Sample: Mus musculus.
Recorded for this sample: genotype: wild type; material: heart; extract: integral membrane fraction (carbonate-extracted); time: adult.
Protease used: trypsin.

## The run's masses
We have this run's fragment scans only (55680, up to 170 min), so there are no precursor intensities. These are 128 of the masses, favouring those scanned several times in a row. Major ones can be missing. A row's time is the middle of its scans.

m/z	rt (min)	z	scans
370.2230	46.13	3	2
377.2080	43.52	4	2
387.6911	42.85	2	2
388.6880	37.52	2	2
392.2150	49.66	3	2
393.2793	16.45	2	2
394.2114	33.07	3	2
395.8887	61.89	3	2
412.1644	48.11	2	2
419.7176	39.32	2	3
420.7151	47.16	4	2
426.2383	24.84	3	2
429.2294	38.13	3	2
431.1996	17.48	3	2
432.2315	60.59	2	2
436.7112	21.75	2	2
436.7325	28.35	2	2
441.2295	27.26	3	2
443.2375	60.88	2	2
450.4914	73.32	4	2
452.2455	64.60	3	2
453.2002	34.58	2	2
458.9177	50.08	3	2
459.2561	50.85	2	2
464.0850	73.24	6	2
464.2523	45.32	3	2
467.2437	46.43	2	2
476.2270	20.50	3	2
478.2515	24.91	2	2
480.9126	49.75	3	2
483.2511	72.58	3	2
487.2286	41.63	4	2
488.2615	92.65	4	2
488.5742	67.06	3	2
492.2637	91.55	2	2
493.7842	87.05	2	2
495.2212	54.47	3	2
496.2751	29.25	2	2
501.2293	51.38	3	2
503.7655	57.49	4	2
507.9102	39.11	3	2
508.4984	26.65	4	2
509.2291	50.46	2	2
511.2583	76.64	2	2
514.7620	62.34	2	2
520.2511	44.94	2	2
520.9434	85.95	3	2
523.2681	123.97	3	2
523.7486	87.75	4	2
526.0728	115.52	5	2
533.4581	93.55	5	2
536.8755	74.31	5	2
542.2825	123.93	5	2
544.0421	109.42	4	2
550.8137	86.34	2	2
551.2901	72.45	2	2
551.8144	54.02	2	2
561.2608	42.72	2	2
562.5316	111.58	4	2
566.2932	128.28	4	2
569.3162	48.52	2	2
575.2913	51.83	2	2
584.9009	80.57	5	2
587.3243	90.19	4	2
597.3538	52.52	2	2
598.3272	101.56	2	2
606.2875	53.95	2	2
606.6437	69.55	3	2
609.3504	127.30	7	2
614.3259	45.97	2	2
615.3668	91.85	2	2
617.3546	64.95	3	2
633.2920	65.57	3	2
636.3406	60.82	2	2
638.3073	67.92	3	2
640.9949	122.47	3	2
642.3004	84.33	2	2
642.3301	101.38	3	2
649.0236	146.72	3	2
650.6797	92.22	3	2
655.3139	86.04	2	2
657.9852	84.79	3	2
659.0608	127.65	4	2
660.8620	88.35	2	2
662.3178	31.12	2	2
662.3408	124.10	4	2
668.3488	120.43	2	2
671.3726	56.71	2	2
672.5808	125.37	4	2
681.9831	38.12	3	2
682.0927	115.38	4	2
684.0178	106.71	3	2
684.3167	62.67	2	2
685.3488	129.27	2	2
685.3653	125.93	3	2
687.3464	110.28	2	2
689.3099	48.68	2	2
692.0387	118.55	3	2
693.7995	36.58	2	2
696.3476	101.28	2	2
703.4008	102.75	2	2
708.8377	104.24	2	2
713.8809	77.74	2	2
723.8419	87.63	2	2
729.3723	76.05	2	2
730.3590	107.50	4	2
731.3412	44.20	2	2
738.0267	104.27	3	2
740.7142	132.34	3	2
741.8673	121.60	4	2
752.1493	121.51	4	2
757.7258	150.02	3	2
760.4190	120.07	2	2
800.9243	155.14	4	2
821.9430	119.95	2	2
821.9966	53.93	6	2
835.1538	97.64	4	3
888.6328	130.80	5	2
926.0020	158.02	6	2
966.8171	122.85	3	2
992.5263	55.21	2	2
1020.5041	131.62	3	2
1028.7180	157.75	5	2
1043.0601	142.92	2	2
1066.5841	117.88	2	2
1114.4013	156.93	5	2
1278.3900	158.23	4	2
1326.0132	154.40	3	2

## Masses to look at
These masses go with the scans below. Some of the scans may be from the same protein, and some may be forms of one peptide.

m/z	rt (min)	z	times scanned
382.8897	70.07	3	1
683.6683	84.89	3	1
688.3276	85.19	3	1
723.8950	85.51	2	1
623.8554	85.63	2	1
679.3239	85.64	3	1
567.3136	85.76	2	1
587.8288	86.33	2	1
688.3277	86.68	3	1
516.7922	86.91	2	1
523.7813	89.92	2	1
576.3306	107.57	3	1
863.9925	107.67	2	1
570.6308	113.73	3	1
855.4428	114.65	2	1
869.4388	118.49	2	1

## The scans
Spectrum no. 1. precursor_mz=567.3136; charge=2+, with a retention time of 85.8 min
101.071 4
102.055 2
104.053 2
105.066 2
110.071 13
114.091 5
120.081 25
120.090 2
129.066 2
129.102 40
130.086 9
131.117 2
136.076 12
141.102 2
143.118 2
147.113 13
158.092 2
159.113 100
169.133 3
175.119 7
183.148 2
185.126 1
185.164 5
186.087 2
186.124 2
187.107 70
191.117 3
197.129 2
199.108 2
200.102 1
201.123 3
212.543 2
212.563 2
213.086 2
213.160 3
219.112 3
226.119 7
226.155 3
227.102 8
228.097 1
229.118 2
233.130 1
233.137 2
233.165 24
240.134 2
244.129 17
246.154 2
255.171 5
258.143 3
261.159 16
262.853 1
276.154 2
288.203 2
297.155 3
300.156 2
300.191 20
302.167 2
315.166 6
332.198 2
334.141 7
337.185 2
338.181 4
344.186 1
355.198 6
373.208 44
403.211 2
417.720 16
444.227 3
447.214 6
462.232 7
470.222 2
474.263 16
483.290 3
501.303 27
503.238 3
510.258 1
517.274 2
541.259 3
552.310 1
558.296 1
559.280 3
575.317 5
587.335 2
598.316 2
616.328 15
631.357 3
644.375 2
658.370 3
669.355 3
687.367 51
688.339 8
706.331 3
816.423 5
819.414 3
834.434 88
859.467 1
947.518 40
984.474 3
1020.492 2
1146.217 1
Sequence: SVIFADKPEK 99%
Explained peaks: E immonium at 102.055 | F immonium at 120.081 | y(1)-H2O at 129.102 | y(1)-NH3 at 130.086 | y(1) at 147.113 | a(2) at 159.113 | internal VI-CO at 185.164 | b(2) at 187.107 | internal FA-CO at 191.117 | internal PE-CO at 199.108 | internal VI at 213.160 | internal FA at 219.112 | internal KP at 226.155 | internal PE at 227.102 | internal IF-CO at 233.165 | internal DK at 244.129 | y(2)-H2O at 258.143 | internal IF at 261.159 | y(2) at 276.154 | y(5)-NH3++ at 300.156 | b(3) at 300.191 | internal ADK at 315.166 | internal IFA at 332.198 | internal FAD at 334.141 | y(6)++ at 344.186 | y(3)-H2O at 355.198 | y(3) at 373.208 | y(7)++ at 417.720 | internal FADK at 462.232 | internal DKPE at 470.222 | y(8)++ at 474.263 | y(4)-H2O at 483.290 | y(4) at 501.303 | y(5)-H2O at 598.316 | y(5) at 616.328 | y(6)-H2O at 669.355 | y(6) at 687.367 | y(7)-H2O at 816.423 | y(7) at 834.434 | y(8) at 947.518

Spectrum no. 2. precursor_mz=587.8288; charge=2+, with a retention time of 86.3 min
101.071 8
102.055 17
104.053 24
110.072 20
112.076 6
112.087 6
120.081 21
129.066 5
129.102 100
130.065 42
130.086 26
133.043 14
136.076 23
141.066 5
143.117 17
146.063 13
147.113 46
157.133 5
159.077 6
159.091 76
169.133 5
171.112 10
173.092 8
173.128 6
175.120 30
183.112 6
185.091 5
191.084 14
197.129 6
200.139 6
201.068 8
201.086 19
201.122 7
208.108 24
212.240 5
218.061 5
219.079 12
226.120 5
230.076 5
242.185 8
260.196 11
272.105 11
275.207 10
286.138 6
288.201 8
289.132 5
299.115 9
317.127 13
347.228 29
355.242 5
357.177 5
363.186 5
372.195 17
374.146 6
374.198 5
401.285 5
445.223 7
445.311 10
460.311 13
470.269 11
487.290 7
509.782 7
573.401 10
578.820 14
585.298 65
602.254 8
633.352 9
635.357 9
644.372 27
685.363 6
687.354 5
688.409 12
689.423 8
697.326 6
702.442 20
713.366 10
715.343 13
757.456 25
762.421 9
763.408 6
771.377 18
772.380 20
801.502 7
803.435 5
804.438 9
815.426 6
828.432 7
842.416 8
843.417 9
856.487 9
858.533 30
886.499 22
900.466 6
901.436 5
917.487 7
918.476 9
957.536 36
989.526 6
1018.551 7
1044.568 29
Sequence: (+27.99)-KC(+57.02)GVEIISLK 50%; or K(+27.99)C(+57.02)GVEIISLK 40%
The fragments leave the site open.
Explained peaks, assuming the first: E immonium at 102.055 | a(1) at 129.102 | y(1)-NH3 at 130.086 | C(cam) immonium at 133.043 | y(1) at 147.113 | y(2)-H2O at 242.185 | y(2) at 260.196 | internal GVE at 286.138 | a(2) at 289.132 | b(2)-H2O at 299.115 | b(2) at 317.127 | y(3) at 347.228 | b(3) at 374.146 | y(4) at 460.311 | y(9)++ at 509.782 | y(5) at 573.401 | precursor-H2O++ at 578.820 | b(5) at 602.254 | b(6)-H2O at 697.326 | y(6) at 702.442 | b(6) at 715.343 | y(7) at 801.502 | b(7) at 828.432 | y(8) at 858.533 | y(9) at 1018.551

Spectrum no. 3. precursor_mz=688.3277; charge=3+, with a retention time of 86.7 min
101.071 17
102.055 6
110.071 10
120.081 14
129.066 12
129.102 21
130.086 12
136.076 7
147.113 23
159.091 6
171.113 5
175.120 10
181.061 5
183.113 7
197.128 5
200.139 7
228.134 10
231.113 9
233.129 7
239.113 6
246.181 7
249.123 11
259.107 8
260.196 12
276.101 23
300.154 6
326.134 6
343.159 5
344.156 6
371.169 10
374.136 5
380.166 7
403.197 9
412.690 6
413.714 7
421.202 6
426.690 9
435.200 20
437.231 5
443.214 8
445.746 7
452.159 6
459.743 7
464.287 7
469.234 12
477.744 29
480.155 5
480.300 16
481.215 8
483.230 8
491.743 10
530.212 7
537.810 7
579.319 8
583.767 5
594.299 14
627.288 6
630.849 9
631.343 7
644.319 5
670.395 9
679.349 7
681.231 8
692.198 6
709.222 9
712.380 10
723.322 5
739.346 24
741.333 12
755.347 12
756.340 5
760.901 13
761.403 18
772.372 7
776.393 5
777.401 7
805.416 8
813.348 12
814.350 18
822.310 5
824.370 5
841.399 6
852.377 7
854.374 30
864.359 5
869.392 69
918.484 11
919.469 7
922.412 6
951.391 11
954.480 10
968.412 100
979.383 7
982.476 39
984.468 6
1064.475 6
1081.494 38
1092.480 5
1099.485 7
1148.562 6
Sequence: GAM(+15.99)ITHQNIINDC(+57.02)S(+27.99)GFIK 90%
Explained peaks: a(2) at 101.071 | H immonium at 110.071 | F immonium at 120.081 | b(2) at 129.066 | y(1)-H2O at 129.102 | y(1)-NH3 at 130.086 | y(1) at 147.113 | internal NI-CO at 200.139 | internal NI at 228.134 | internal TH at 239.113 | y(2) at 260.196 | b(3) at 276.101 | internal IND at 343.159 | b(4)-H2O at 371.169 | internal HQN at 380.166 | b(8)-NH3++ at 426.690 | b(8)++ at 435.200 | y(4) at 464.287 | internal C(+57.02)S(+27.99)GF at 480.155 | internal THQN at 481.215 | b(9)-NH3++ at 483.230 | b(9)++ at 491.743 | y(5) at 579.319 | b(6) at 627.288 | y(6) at 739.346 | b(7) at 755.347 | a(8) at 841.399 | b(8)-NH3 at 852.377 | y(7) at 854.374 | b(8) at 869.392 | y(8)-NH3 at 951.391 | a(9) at 954.480 | y(8) at 968.412 | b(9) at 982.476 | y(9)-NH3 at 1064.475 | y(9) at 1081.494

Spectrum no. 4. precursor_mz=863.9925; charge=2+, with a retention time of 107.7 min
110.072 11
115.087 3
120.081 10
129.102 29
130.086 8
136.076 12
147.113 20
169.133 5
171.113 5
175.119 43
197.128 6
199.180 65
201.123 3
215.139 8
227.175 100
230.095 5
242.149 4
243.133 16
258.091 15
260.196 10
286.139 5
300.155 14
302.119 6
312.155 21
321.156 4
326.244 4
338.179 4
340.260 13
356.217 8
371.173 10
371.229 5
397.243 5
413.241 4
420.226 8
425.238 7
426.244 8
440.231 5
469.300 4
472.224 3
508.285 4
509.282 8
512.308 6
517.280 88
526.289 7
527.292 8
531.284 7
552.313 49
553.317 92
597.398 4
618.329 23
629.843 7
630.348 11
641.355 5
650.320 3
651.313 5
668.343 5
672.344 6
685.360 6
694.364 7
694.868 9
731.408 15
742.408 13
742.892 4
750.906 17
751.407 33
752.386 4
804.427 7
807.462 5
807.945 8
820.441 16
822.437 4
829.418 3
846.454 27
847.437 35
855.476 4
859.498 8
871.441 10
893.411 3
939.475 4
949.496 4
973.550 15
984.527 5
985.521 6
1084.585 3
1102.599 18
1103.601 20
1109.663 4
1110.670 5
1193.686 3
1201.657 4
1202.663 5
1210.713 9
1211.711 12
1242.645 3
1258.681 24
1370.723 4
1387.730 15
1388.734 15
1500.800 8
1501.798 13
Sequence: LLLEGVENKLTPC(+57.02)LK 99%
Explained peaks: y(1)-H2O at 129.102 | y(1)-NH3 at 130.086 | y(1) at 147.113 | internal LT-H2O at 197.128 | a(2) at 199.180 | internal LT at 215.139 | b(2) at 227.175 | internal PC(+57.02)-CO at 230.095 | internal LE at 243.133 | internal PC(+57.02) at 258.091 | y(2) at 260.196 | internal EGV at 286.139 | internal LEG at 300.155 | b(3) at 340.260 | internal LLE at 356.217 | internal PC(+57.02)L at 371.173 | internal LLEG at 413.241 | y(3) at 420.226 | b(4) at 469.300 | internal LTPC(+57.02) at 472.224 | y(4) at 517.280 | y(5) at 618.329 | y(11)++ at 629.843 | y(11)++ iso1 at 630.348 | y(12)-H2O++ at 685.360 | y(12)++ at 694.364 | y(12)++ iso1 at 694.868 | y(6) at 731.408 | y(13)-NH3++ at 742.408 | y(13)++ at 750.906 | y(14)++ at 807.462 | precursor-NH3++ at 855.476 | y(7) at 859.498 | y(8) at 973.550 | y(9)-H2O at 1084.585 | y(9) at 1102.599 | y(9) iso1 at 1103.601 | b(10) at 1109.663 | b(10) iso1 at 1110.670 | b(11)-NH3 at 1193.686 | y(10) at 1201.657 | y(10) iso1 at 1202.663 | b(11) at 1210.713 | b(11) iso1 at 1211.711 | y(11) at 1258.681 | y(12) at 1387.730 | y(12) iso1 at 1388.734 | y(13) at 1500.800 | y(13) iso1 at 1501.798

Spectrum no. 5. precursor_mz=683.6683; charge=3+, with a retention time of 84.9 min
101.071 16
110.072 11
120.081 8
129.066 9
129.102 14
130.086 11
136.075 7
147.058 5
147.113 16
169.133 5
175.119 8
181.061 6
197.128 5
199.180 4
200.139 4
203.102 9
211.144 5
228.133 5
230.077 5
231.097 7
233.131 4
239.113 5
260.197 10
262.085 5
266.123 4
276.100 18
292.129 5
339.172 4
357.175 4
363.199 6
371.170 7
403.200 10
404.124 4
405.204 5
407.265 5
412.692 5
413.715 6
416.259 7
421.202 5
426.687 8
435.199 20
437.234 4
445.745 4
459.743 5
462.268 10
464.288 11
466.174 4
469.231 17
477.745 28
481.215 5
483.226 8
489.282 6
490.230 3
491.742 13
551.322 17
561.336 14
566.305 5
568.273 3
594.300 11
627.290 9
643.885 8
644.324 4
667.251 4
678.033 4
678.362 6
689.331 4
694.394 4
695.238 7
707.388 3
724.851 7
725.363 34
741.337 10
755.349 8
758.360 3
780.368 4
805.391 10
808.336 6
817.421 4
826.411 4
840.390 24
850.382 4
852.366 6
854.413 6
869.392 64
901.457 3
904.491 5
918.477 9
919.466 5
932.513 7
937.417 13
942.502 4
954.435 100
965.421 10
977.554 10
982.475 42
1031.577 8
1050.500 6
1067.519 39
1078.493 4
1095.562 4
Against scan 3, the neutral mass is about 13.98 Da lighter. The peaks in common include that scan's b(7), b(8), b(8)++, b(9), b(9)++, y(1), y(2) and y(4). Moved by the same mass: that scan's y(6) to 725.363, y(7) to 840.390, y(8) to 954.435, y(9) to 1067.519.
Sequence: GAM(+15.99)ITHQNIINDC(+71.04)SGFIK 90%
Explained peaks: a(2) at 101.071 | H immonium at 110.072 | F immonium at 120.081 | b(2) at 129.066 | y(1)-H2O at 129.102 | y(1)-NH3 at 130.086 | y(1) at 147.113 | internal NI-CO at 200.139 | internal NI at 228.133 | internal ND at 230.077 | internal TH at 239.113 | y(2) at 260.197 | internal C(+71.04)S at 262.085 | internal HQ at 266.123 | b(3) at 276.100 | internal SGF at 292.129 | b(4)-H2O at 371.170 | internal NDC(+71.04) at 404.124 | y(3) at 407.265 | b(8)-NH3++ at 426.687 | b(8)++ at 435.199 | y(4) at 464.288 | internal C(+71.04)SGF at 466.174 | internal THQN at 481.215 | b(9)-NH3++ at 483.226 | b(5) at 490.230 | b(9)++ at 491.742 | y(5) at 551.322 | b(6) at 627.290 | y(6) at 725.363 | b(7) at 755.349 | b(8)-CH4SO at 805.391 | y(7) at 840.390 | b(8)-NH3 at 852.366 | b(8) at 869.392 | b(9)-CH4SO at 918.477 | y(8) at 954.435 | b(9) at 982.475 | y(9)-NH3 at 1050.500 | y(9) at 1067.519 | b(10) at 1095.562

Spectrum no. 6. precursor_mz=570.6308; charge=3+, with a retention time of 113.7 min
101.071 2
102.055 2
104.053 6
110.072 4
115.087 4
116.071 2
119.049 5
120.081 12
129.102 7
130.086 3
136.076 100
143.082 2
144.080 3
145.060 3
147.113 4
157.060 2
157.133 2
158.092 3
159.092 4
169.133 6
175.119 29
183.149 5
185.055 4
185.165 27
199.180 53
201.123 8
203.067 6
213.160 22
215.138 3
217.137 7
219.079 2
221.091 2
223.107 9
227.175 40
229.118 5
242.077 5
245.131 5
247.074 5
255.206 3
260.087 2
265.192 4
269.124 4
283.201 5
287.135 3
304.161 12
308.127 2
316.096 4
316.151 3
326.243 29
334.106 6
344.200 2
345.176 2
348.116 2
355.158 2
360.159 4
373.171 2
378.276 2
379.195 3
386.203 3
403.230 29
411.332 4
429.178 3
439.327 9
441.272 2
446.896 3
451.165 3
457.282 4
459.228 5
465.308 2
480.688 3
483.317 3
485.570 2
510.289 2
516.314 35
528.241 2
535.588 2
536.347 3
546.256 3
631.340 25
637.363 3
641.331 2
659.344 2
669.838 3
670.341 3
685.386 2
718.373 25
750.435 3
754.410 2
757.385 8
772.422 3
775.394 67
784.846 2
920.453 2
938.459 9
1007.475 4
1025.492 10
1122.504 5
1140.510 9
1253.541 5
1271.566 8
Sequence: IIVIMDSYGSDLVER 99%
Explained peaks: E immonium at 102.055 | M immonium at 104.053 | Y immonium at 136.076 | internal GS at 145.060 | y(1)-NH3 at 158.092 | y(1) at 175.119 | internal DS-H2O at 185.055 | internal IV-CO at 185.165 | a(2) at 199.180 | internal DL-CO at 201.123 | internal DS at 203.067 | internal IV at 213.160 | internal IM-CO at 217.137 | internal MD-CO at 219.079 | internal YG at 221.091 | b(2) at 227.175 | internal DL at 229.118 | internal GSD-H2O at 242.077 | internal IM at 245.131 | internal MD at 247.074 | internal GSD at 260.087 | y(2)-NH3 at 287.135 | y(2) at 304.161 | internal MDS-H2O at 316.096 | internal SDL at 316.151 | b(3) at 326.243 | internal MDS at 334.106 | internal VIM at 344.200 | internal IMD at 360.159 | internal GSDL at 373.171 | y(7)-H2O++ at 379.195 | y(3)-NH3 at 386.203 | y(3) at 403.230 | a(4) at 411.332 | b(4) at 439.327 | internal IVIM at 457.282 | internal VIMD at 459.228 | y(4) at 516.314 | y(5) at 631.340 | y(6) at 718.373 | b(7)-H2O at 754.410 | y(7)-H2O at 757.385 | b(7) at 772.422 | y(7) at 775.394 | y(8)-H2O at 920.453 | y(8) at 938.459 | y(9)-H2O at 1007.475 | y(9) at 1025.492 | y(10)-H2O at 1122.504 | y(10) at 1140.510 | y(11)-H2O at 1253.541 | y(11) at 1271.566

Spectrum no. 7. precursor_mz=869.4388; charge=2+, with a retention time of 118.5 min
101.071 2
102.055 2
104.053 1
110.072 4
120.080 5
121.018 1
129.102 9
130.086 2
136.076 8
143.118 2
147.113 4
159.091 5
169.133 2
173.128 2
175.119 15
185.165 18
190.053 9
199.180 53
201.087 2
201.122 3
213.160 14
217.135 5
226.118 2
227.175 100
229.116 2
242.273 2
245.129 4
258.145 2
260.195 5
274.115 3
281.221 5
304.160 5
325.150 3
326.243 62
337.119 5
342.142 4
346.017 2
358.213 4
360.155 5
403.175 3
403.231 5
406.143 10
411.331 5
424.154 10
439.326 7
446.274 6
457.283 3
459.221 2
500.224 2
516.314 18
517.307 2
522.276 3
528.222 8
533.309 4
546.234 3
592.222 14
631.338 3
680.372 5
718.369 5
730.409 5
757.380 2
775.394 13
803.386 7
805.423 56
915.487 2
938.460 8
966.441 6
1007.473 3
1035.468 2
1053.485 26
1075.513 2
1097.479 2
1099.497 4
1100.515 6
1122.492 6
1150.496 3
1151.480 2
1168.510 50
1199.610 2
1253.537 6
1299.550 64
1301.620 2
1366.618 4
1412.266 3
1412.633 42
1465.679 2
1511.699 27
Compared with scan 6, this peptide measures about 27.99 Da heavier. Shared peaks include scan 6's y(1), y(2), y(3), y(4), y(5), y(6), y(7) and y(8). Moved by the same mass: that scan's y(9) to 1053.485, y(10) to 1168.510, y(11) to 1299.550.
Sequence: IIVIMDS(+27.99)YGSDLVER 90%
Explained peaks: E immonium at 102.055 | M immonium at 104.053 | Y immonium at 136.076 | y(1) at 175.119 | internal IV-CO at 185.165 | a(2) at 199.180 | internal DL-CO at 201.122 | internal IV at 213.160 | internal IM-CO at 217.135 | b(2) at 227.175 | internal DL at 229.116 | internal IM at 245.129 | y(2) at 304.160 | b(3) at 326.243 | internal IMD at 360.155 | y(3) at 403.231 | a(4) at 411.331 | b(4) at 439.326 | internal IVIM at 457.283 | y(4) at 516.314 | y(5) at 631.338 | y(6) at 718.369 | y(7)-H2O at 757.380 | y(7) at 775.394 | y(8) at 938.460 | y(9)-H2O at 1035.468 | y(9) at 1053.485 | y(10)-H2O at 1150.496 | y(10)-NH3 at 1151.480 | y(10) at 1168.510 | y(11) at 1299.550 | y(12) at 1412.633 | y(13) at 1511.699

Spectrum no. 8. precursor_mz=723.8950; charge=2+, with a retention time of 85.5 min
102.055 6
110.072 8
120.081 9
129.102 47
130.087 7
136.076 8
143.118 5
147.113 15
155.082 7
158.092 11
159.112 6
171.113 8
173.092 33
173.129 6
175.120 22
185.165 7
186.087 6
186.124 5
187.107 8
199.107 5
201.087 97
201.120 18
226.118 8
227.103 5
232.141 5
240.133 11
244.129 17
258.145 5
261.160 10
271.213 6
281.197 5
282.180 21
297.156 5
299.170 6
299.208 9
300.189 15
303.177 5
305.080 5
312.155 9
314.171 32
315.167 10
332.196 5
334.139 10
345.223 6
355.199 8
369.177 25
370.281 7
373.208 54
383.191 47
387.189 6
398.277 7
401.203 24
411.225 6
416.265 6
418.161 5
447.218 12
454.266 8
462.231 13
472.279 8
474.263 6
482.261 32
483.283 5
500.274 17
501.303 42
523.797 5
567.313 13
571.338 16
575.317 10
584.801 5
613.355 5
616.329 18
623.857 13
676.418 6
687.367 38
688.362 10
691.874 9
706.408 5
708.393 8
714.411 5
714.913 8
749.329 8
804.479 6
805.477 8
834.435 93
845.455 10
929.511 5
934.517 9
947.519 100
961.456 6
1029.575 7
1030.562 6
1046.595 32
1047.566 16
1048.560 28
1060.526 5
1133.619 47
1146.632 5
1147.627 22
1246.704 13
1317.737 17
Relative to scan 1, the neutral mass is about 313.16 Da heavier. Shared peaks include scan 1's y(1), y(3), y(4), y(5), y(6), y(7), y(8) and y(8)++. Shifted by that mass: scan 1's b(2) to 500.274 (b(5) here), b(3) to 613.355 (b(6) here).
Sequence: AELSVIFADKPEK 99%
Explained peaks: E immonium at 102.055 | F immonium at 120.081 | y(1)-H2O at 129.102 | y(1)-NH3 at 130.087 | y(1) at 147.113 | internal SV-CO at 159.112 | a(2) at 173.092 | internal SV at 187.107 | internal PE-CO at 199.107 | b(2) at 201.087 | internal PE at 227.103 | internal DK at 244.129 | y(2)-H2O at 258.145 | internal IF at 261.160 | internal LSV-H2O at 282.180 | internal LSV at 300.189 | b(3) at 314.171 | internal ADK at 315.167 | internal IFA at 332.196 | internal FAD at 334.139 | y(3)-H2O at 355.199 | y(3) at 373.208 | b(4)-H2O at 383.191 | b(4) at 401.203 | internal FADK at 462.231 | a(5) at 472.279 | y(8)++ at 474.263 | b(5)-H2O at 482.261 | b(5) at 500.274 | y(4) at 501.303 | y(9)++ at 523.797 | y(10)++ at 567.313 | b(6) at 613.355 | y(5) at 616.329 | y(11)++ at 623.857 | y(6) at 687.367 | y(7) at 834.435 | y(8)-H2O at 929.511 | y(8) at 947.519 | y(9) at 1046.595 | y(10) at 1133.619 | y(11) at 1246.704

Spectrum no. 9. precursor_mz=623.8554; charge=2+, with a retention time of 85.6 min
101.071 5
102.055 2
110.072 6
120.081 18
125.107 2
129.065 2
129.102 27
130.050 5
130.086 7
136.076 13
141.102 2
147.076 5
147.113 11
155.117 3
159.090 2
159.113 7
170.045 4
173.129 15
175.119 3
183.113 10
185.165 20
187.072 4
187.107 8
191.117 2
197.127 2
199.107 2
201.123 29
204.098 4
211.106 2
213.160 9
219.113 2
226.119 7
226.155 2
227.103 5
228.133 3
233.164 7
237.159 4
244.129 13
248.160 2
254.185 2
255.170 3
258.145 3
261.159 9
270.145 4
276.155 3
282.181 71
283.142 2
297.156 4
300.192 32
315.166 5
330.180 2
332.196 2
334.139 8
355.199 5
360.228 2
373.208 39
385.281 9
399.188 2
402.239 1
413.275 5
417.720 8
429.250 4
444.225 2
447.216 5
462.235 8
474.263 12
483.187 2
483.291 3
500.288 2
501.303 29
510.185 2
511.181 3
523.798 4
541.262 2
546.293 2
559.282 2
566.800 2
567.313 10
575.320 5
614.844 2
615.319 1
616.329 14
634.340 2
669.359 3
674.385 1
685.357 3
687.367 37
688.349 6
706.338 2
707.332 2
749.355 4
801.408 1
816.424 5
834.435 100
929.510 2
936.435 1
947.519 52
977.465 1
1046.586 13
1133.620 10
Against scan 1, this peptide measures about 113.08 Da heavier. The peaks in common include that scan's y(3), y(4), y(5), y(6), y(7), y(7)++, y(8) and y(8)++. Shifted by that mass: that scan's b(2) to 300.192 (b(3) here), b(3) to 413.275 (b(4) here).
Sequence: LSVIFADKPEK 99%
Explained peaks: E immonium at 102.055 | F immonium at 120.081 | y(1)-H2O at 129.102 | y(1)-NH3 at 130.086 | y(1) at 147.113 | internal SV-CO at 159.113 | a(2) at 173.129 | b(2)-H2O at 183.113 | internal VI-CO at 185.165 | internal AD at 187.072 | internal SV at 187.107 | internal FA-CO at 191.117 | internal PE-CO at 199.107 | b(2) at 201.123 | internal VI at 213.160 | internal FA at 219.113 | internal KP at 226.155 | internal PE at 227.103 | internal IF-CO at 233.164 | internal DK at 244.129 | y(2)-H2O at 258.145 | internal IF at 261.159 | y(2) at 276.155 | b(3)-H2O at 282.181 | b(3) at 300.192 | internal ADK at 315.166 | internal IFA at 332.196 | internal FAD at 334.139 | y(3)-H2O at 355.199 | internal VIF at 360.228 | y(3) at 373.208 | a(4) at 385.281 | b(4) at 413.275 | y(7)++ at 417.720 | internal FADK at 462.235 | y(8)++ at 474.263 | y(4)-H2O at 483.291 | y(4) at 501.303 | y(9)++ at 523.798 | y(10)++ at 567.313 | precursor-H2O++ at 614.844 | y(5) at 616.329 | y(6)-H2O at 669.359 | y(6) at 687.367 | y(7)-H2O at 816.424 | y(7) at 834.435 | y(8)-H2O at 929.510 | y(8) at 947.519 | y(9) at 1046.586 | y(10) at 1133.620

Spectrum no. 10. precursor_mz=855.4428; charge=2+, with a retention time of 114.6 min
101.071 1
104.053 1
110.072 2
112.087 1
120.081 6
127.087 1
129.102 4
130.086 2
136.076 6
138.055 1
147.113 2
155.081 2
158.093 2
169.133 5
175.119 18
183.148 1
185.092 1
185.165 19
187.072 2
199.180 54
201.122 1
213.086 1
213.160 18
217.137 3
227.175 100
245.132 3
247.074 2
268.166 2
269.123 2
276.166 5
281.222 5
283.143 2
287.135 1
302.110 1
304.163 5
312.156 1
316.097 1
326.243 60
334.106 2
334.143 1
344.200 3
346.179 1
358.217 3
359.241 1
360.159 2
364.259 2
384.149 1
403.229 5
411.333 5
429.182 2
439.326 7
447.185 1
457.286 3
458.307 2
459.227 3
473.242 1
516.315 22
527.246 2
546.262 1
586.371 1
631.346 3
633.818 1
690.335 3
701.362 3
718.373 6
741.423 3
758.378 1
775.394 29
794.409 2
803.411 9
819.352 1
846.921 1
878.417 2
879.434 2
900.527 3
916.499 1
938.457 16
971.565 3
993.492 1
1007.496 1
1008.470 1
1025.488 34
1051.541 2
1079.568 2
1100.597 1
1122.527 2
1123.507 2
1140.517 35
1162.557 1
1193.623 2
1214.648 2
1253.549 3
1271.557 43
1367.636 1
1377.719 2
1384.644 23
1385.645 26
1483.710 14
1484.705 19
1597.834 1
The same neutral mass as scan 6, at another charge. Shared peaks include scan 6's y(4), y(5), y(6), y(7), y(8), y(9), y(10) and y(11).
Sequence: IIVIMDSYGSDLVER 99%
Explained peaks: M immonium at 104.053 | R-NH3 immonium at 112.087 | Y immonium at 136.076 | y(1)-NH3 at 158.093 | y(1) at 175.119 | internal IV-CO at 185.165 | a(2) at 199.180 | internal IV at 213.160 | internal IM-CO at 217.137 | b(2) at 227.175 | internal IM at 245.132 | internal MD at 247.074 | y(2)-NH3 at 287.135 | y(2) at 304.163 | internal MDS-H2O at 316.097 | b(3) at 326.243 | internal MDS at 334.106 | internal VIM at 344.200 | internal IMD at 360.159 | y(3) at 403.229 | a(4) at 411.333 | b(4) at 439.326 | internal IVIM at 457.286 | internal VIMD at 459.227 | y(4) at 516.315 | y(5) at 631.346 | y(6) at 718.373 | y(7) at 775.394 | precursor-NH3++ at 846.921 | y(8) at 938.457 | y(9)-NH3 at 1008.470 | y(9) at 1025.488 | y(10) at 1140.517 | y(11)-H2O at 1253.549 | y(11) at 1271.557 | y(12) at 1384.644 | y(12) iso1 at 1385.645 | y(13) at 1483.710 | y(13) iso1 at 1484.705

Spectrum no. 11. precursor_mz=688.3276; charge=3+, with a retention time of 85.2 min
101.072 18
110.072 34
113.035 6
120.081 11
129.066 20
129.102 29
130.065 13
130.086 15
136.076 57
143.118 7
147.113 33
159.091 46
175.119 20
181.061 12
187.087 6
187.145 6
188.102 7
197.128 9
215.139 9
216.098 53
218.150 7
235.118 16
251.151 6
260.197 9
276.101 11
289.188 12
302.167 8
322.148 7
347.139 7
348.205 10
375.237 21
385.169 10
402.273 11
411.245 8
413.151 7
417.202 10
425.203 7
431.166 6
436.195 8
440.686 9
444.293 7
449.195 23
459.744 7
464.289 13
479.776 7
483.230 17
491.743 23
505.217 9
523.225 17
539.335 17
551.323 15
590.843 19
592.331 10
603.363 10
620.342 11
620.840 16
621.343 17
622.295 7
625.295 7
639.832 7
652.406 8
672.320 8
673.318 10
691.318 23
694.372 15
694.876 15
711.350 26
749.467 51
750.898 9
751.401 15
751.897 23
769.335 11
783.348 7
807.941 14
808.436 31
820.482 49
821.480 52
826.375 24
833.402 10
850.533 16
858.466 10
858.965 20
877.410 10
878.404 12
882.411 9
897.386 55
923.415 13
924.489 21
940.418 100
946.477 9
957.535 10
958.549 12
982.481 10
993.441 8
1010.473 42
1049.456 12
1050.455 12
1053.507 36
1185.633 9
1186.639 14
Same precursor as scan 3. A modification may sit on another residue here, which would move the fragments between the two sites. The peaks in common include that scan's b(2), b(3), y(1), y(2) and y(4).
Sequence: GAM(+15.99)IT(+27.99)HQNIINDC(+57.02)SGFIK 80%
Explained peaks: a(2) at 101.072 | H immonium at 110.072 | F immonium at 120.081 | b(2) at 129.066 | y(1)-H2O at 129.102 | y(1)-NH3 at 130.086 | y(1) at 147.113 | y(2) at 260.197 | b(3) at 276.101 | b(8)-NH3++ at 440.686 | b(8)++ at 449.195 | y(4) at 464.289 | y(5) at 551.323 | y(6) at 711.350 | b(7) at 783.348 | y(7) at 826.375 | b(8) at 897.386 | y(8) at 940.418 | b(9)-CH4SO at 946.477 | a(9) at 982.481 | b(9)-NH3 at 993.441 | b(9) at 1010.473 | y(9) at 1053.507

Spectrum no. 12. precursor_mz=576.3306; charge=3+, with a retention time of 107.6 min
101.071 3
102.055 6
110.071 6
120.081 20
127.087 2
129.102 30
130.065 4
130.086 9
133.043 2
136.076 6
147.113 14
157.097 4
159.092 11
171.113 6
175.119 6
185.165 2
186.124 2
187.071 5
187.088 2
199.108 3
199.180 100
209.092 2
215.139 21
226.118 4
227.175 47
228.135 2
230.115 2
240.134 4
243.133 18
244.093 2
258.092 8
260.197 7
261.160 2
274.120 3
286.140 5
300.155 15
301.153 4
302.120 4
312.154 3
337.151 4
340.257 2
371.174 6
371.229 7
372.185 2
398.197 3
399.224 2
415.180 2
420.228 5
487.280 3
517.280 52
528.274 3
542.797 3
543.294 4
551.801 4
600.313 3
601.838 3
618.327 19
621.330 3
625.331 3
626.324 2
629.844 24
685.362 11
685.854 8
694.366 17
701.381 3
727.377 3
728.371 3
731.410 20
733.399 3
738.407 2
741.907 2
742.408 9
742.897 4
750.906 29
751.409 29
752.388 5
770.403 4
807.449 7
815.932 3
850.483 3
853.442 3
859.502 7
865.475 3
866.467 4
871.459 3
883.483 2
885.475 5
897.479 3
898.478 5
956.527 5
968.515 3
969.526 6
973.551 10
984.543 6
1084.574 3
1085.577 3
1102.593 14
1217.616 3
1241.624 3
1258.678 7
Same neutral mass as scan 4, at another charge and at about the same time. The peaks in common include scan 4's y(7), y(8), y(9), y(11), y(11)++, y(12)++, y(13)++ and y(14)++.
Sequence: LLLEGVENKLTPC(+57.02)LK 99%
Explained peaks: E immonium at 102.055 | y(1)-H2O at 129.102 | y(1)-NH3 at 130.086 | C(cam) immonium at 133.043 | y(1) at 147.113 | internal GV at 157.097 | internal TP-CO at 171.113 | internal EG at 187.071 | internal TP at 199.108 | a(2) at 199.180 | internal LT at 215.139 | b(2) at 227.175 | internal LE at 243.133 | internal EN at 244.093 | internal PC(+57.02) at 258.092 | y(2) at 260.197 | internal C(+57.02)L at 274.120 | internal EGV at 286.140 | internal LEG at 300.155 | y(5)-NH3++ at 301.153 | b(3) at 340.257 | internal PC(+57.02)L at 371.174 | internal ENK at 372.185 | internal LEGV at 399.224 | internal EGVE at 415.180 | y(3) at 420.228 | y(8)++ at 487.280 | y(4) at 517.280 | y(9)-H2O++ at 542.797 | y(9)++ at 551.801 | y(5)-H2O at 600.313 | y(5) at 618.327 | y(11)-NH3++ at 621.330 | y(11)++ at 629.844 | y(12)-H2O++ at 685.362 | y(12)-NH3++ at 685.854 | y(12)++ at 694.366 | y(6) at 731.410 | y(13)-H2O++ at 741.907 | y(13)++ at 750.906 | y(13)++ iso1 at 751.409 | y(14)++ at 807.449 | y(7) at 859.502 | y(8)-NH3 at 956.527 | y(8) at 973.551 | y(9)-H2O at 1084.574 | y(9)-H2O iso1 at 1085.577 | y(9) at 1102.593 | y(11) at 1258.678

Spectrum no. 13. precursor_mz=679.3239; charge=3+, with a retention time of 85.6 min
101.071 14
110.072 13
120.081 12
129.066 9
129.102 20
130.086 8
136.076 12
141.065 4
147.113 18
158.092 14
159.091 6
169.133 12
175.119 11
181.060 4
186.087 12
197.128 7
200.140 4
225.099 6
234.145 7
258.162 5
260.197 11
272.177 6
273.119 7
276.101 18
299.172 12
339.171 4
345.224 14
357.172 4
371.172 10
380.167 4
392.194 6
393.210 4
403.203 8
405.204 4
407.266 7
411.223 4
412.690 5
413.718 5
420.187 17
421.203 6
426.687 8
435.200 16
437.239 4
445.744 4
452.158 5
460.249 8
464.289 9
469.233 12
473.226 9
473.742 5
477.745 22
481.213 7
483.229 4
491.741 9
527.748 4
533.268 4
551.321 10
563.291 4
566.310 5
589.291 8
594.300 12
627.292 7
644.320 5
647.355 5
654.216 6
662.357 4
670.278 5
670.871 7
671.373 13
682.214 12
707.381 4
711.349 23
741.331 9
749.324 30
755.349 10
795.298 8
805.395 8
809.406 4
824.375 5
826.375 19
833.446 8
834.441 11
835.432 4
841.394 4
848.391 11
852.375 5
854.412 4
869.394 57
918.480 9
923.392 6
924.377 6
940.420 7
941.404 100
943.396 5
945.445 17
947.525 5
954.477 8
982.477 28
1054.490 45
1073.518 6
Against scan 5, the neutral mass is about 13.03 Da lighter. Shared peaks include that scan's b(8)++, b(9), b(9)++, y(1), y(2), y(3), y(4) and y(5). Shifted by that mass: scan 5's y(8) to 941.404, y(9) to 1054.490.
Sequence: GAM(+15.99)ITHQNIIN(+0.98)DC(+57.02)SGFIK 99%
Explained peaks: a(2) at 101.071 | H immonium at 110.072 | F immonium at 120.081 | b(2) at 129.066 | y(1)-H2O at 129.102 | y(1)-NH3 at 130.086 | y(1) at 147.113 | y(2) at 260.197 | b(3) at 276.101 | b(4)-H2O at 371.172 | internal HQN at 380.167 | y(3) at 407.266 | b(8)-NH3++ at 426.687 | b(8)++ at 435.200 | internal C(+57.02)SGF at 452.158 | y(4) at 464.289 | internal THQN at 481.213 | b(9)-NH3++ at 483.229 | b(9)++ at 491.741 | y(9)++ at 527.748 | y(5) at 551.321 | b(6)-CH4SO at 563.291 | b(6) at 627.292 | y(6) at 711.349 | b(7) at 755.349 | b(8)-CH4SO at 805.395 | y(7) at 826.375 | a(8) at 841.394 | b(8)-NH3 at 852.375 | b(8) at 869.394 | b(9)-CH4SO at 918.480 | y(8)-H2O at 923.392 | y(8)-NH3 at 924.377 | y(8) at 941.404 | a(9) at 954.477 | b(9) at 982.477 | y(9) at 1054.490

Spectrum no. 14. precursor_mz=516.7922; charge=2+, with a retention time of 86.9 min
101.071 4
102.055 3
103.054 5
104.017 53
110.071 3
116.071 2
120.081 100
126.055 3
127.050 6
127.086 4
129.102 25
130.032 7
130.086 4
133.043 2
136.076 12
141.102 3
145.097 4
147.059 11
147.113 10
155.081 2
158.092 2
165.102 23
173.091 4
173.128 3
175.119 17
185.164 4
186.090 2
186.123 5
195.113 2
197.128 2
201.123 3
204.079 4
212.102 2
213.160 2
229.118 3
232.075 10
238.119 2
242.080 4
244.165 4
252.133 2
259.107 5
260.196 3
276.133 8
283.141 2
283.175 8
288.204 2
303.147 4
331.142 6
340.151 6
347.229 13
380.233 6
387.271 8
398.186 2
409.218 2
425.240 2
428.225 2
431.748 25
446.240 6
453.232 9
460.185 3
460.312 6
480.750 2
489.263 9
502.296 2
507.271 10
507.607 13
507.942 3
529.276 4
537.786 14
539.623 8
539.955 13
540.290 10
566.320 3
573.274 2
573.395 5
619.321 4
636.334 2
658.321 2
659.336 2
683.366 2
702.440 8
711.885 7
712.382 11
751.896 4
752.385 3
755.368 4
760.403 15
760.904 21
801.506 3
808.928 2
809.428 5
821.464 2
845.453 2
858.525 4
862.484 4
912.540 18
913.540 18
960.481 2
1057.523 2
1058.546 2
Sequence: C(+71.04)GVEIISLK 40%
Explained peaks: E immonium at 102.055 | y(1)-H2O at 129.102 | y(1)-NH3 at 130.086 | a(1) at 147.059 | y(1) at 147.113 | a(2) at 204.079 | b(2) at 232.075 | y(2) at 260.196 | a(3) at 303.147 | b(3) at 331.142 | y(3) at 347.229 | b(4) at 460.185 | y(4) at 460.312 | b(5) at 573.274 | y(5) at 573.395 | y(6) at 702.440 | b(7)-H2O at 755.368 | y(7) at 801.506 | y(8) at 858.525

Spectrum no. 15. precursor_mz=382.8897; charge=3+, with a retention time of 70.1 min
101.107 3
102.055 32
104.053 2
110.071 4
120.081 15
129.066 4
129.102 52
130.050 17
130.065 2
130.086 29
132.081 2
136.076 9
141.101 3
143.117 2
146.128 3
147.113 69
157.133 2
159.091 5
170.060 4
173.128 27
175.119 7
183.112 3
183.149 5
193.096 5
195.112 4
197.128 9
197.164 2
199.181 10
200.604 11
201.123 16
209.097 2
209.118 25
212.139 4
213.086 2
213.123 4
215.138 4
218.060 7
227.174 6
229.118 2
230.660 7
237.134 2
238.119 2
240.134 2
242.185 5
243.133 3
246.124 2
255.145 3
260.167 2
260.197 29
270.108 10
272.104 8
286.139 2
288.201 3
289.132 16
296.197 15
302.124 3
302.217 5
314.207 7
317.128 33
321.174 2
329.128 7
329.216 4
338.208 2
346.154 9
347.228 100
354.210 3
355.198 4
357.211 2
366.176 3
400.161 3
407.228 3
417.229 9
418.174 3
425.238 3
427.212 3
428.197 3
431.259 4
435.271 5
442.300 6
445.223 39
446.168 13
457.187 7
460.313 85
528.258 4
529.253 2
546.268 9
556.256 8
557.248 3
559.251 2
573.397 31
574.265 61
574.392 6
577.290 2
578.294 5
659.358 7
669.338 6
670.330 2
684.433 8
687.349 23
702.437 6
Sequence: KC(+57.02)GVEIISLK 99%
Explained peaks: a(1) at 101.107 | E immonium at 102.055 | y(1)-H2O at 129.102 | y(1)-NH3 at 130.086 | y(1) at 147.113 | internal IS-CO at 173.128 | internal IS-H2O at 183.112 | internal II-CO at 199.181 | internal IS at 201.123 | internal EI-CO at 215.138 | internal C(+57.02)G at 218.060 | internal II at 227.174 | internal VE at 229.118 | y(4)++ at 230.660 | y(2)-H2O at 242.185 | internal EI at 243.133 | y(2) at 260.197 | b(2)-NH3 at 272.104 | internal GVE at 286.139 | b(2) at 289.132 | internal IIS-H2O at 296.197 | internal IIS at 314.207 | internal C(+57.02)GV at 317.128 | b(3)-NH3 at 329.128 | y(3)-H2O at 329.216 | b(3) at 346.154 | y(3) at 347.228 | a(4) at 417.229 | b(4)-H2O at 427.212 | b(4)-NH3 at 428.197 | y(4)-H2O at 442.300 | b(4) at 445.223 | internal C(+57.02)GVE at 446.168 | y(4) at 460.313 | a(5) at 546.268 | b(5)-H2O at 556.256 | y(5) at 573.397 | b(5) at 574.265 | a(6) at 659.358 | b(6)-H2O at 669.338 | y(6)-H2O at 684.433 | b(6) at 687.349 | y(6) at 702.437

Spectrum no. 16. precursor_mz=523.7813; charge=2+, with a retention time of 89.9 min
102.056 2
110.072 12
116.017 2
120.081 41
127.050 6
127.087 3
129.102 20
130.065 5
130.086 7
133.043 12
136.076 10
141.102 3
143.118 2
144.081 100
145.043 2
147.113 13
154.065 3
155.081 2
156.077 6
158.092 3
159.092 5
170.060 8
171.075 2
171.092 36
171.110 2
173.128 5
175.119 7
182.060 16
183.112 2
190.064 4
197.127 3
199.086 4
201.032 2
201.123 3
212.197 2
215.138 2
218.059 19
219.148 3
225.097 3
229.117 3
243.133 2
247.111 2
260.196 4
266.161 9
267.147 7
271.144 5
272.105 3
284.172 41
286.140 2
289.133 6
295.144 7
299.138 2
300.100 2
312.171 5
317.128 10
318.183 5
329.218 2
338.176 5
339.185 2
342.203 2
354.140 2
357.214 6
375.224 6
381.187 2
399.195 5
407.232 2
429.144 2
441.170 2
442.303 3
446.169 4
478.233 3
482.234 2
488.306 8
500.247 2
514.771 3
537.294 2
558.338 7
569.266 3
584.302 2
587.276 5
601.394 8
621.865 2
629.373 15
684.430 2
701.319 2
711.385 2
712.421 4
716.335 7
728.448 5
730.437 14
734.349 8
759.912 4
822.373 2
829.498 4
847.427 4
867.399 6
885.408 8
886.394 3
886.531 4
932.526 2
Sequence: C(+57.02)GVEIIS(+27.99)LK 90%
Explained peaks: E immonium at 102.056 | y(1)-H2O at 129.102 | y(1)-NH3 at 130.086 | a(1) at 133.043 | y(1) at 147.113 | a(2) at 190.064 | b(2) at 218.059 | y(2) at 260.196 | a(3) at 289.133 | b(3) at 317.128 | y(3)-H2O at 357.214 | y(3) at 375.224 | b(4) at 446.169 | y(4) at 488.306 | precursor-H2O++ at 514.771 | y(5) at 601.394 | y(6)-H2O at 712.421 | y(6) at 730.437 | y(7) at 829.498 | y(8) at 886.531

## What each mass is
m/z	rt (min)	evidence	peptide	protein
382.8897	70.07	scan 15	KC(+57.02)GVEIISLK	Acsl1
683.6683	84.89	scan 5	GAM(+15.99)ITHQNIINDC(+71.04)SGFIK	Acsl1
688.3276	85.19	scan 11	GAM(+15.99)IT(+27.99)HQNIINDC(+57.02)SGFIK (uncertain)	Acsl1, if the peptide is right
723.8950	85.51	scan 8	AELSVIFADKPEK	Acsl1
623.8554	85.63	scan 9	LSVIFADKPEK	Acsl1
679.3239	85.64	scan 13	GAM(+15.99)ITHQNIIN(+0.98)DC(+57.02)SGFIK	Acsl1
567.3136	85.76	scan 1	SVIFADKPEK	Acsl1
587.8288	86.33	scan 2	(+27.99)-KC(+57.02)GVEIISLK (site uncertain)	Acsl1
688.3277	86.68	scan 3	GAM(+15.99)ITHQNIINDC(+57.02)S(+27.99)GFIK	Acsl1
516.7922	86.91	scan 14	C(+71.04)GVEIISLK (only a guess)	Acsl1, if the peptide is right
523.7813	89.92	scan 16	C(+57.02)GVEIIS(+27.99)LK	Acsl1
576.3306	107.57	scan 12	LLLEGVENKLTPC(+57.02)LK	Acsl1
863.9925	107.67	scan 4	LLLEGVENKLTPC(+57.02)LK	Acsl1
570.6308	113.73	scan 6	IIVIMDSYGSDLVER	Acsl1
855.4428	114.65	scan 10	IIVIMDSYGSDLVER	Acsl1
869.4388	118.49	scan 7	IIVIMDS(+27.99)YGSDLVER	Acsl1

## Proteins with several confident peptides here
- Scans 1, 2, 3, 4, 5, 6, 7, 8, 9, 10, 12, 13, 15 and 16: 8 peptides of Long-chain-fatty-acid--CoA ligase 1 (Acsl1, P41216). These scans cover residues 194-206, 209-238, 241-250 and 286-303 of its 699 residues. Scans 11 and 14 may belong here too.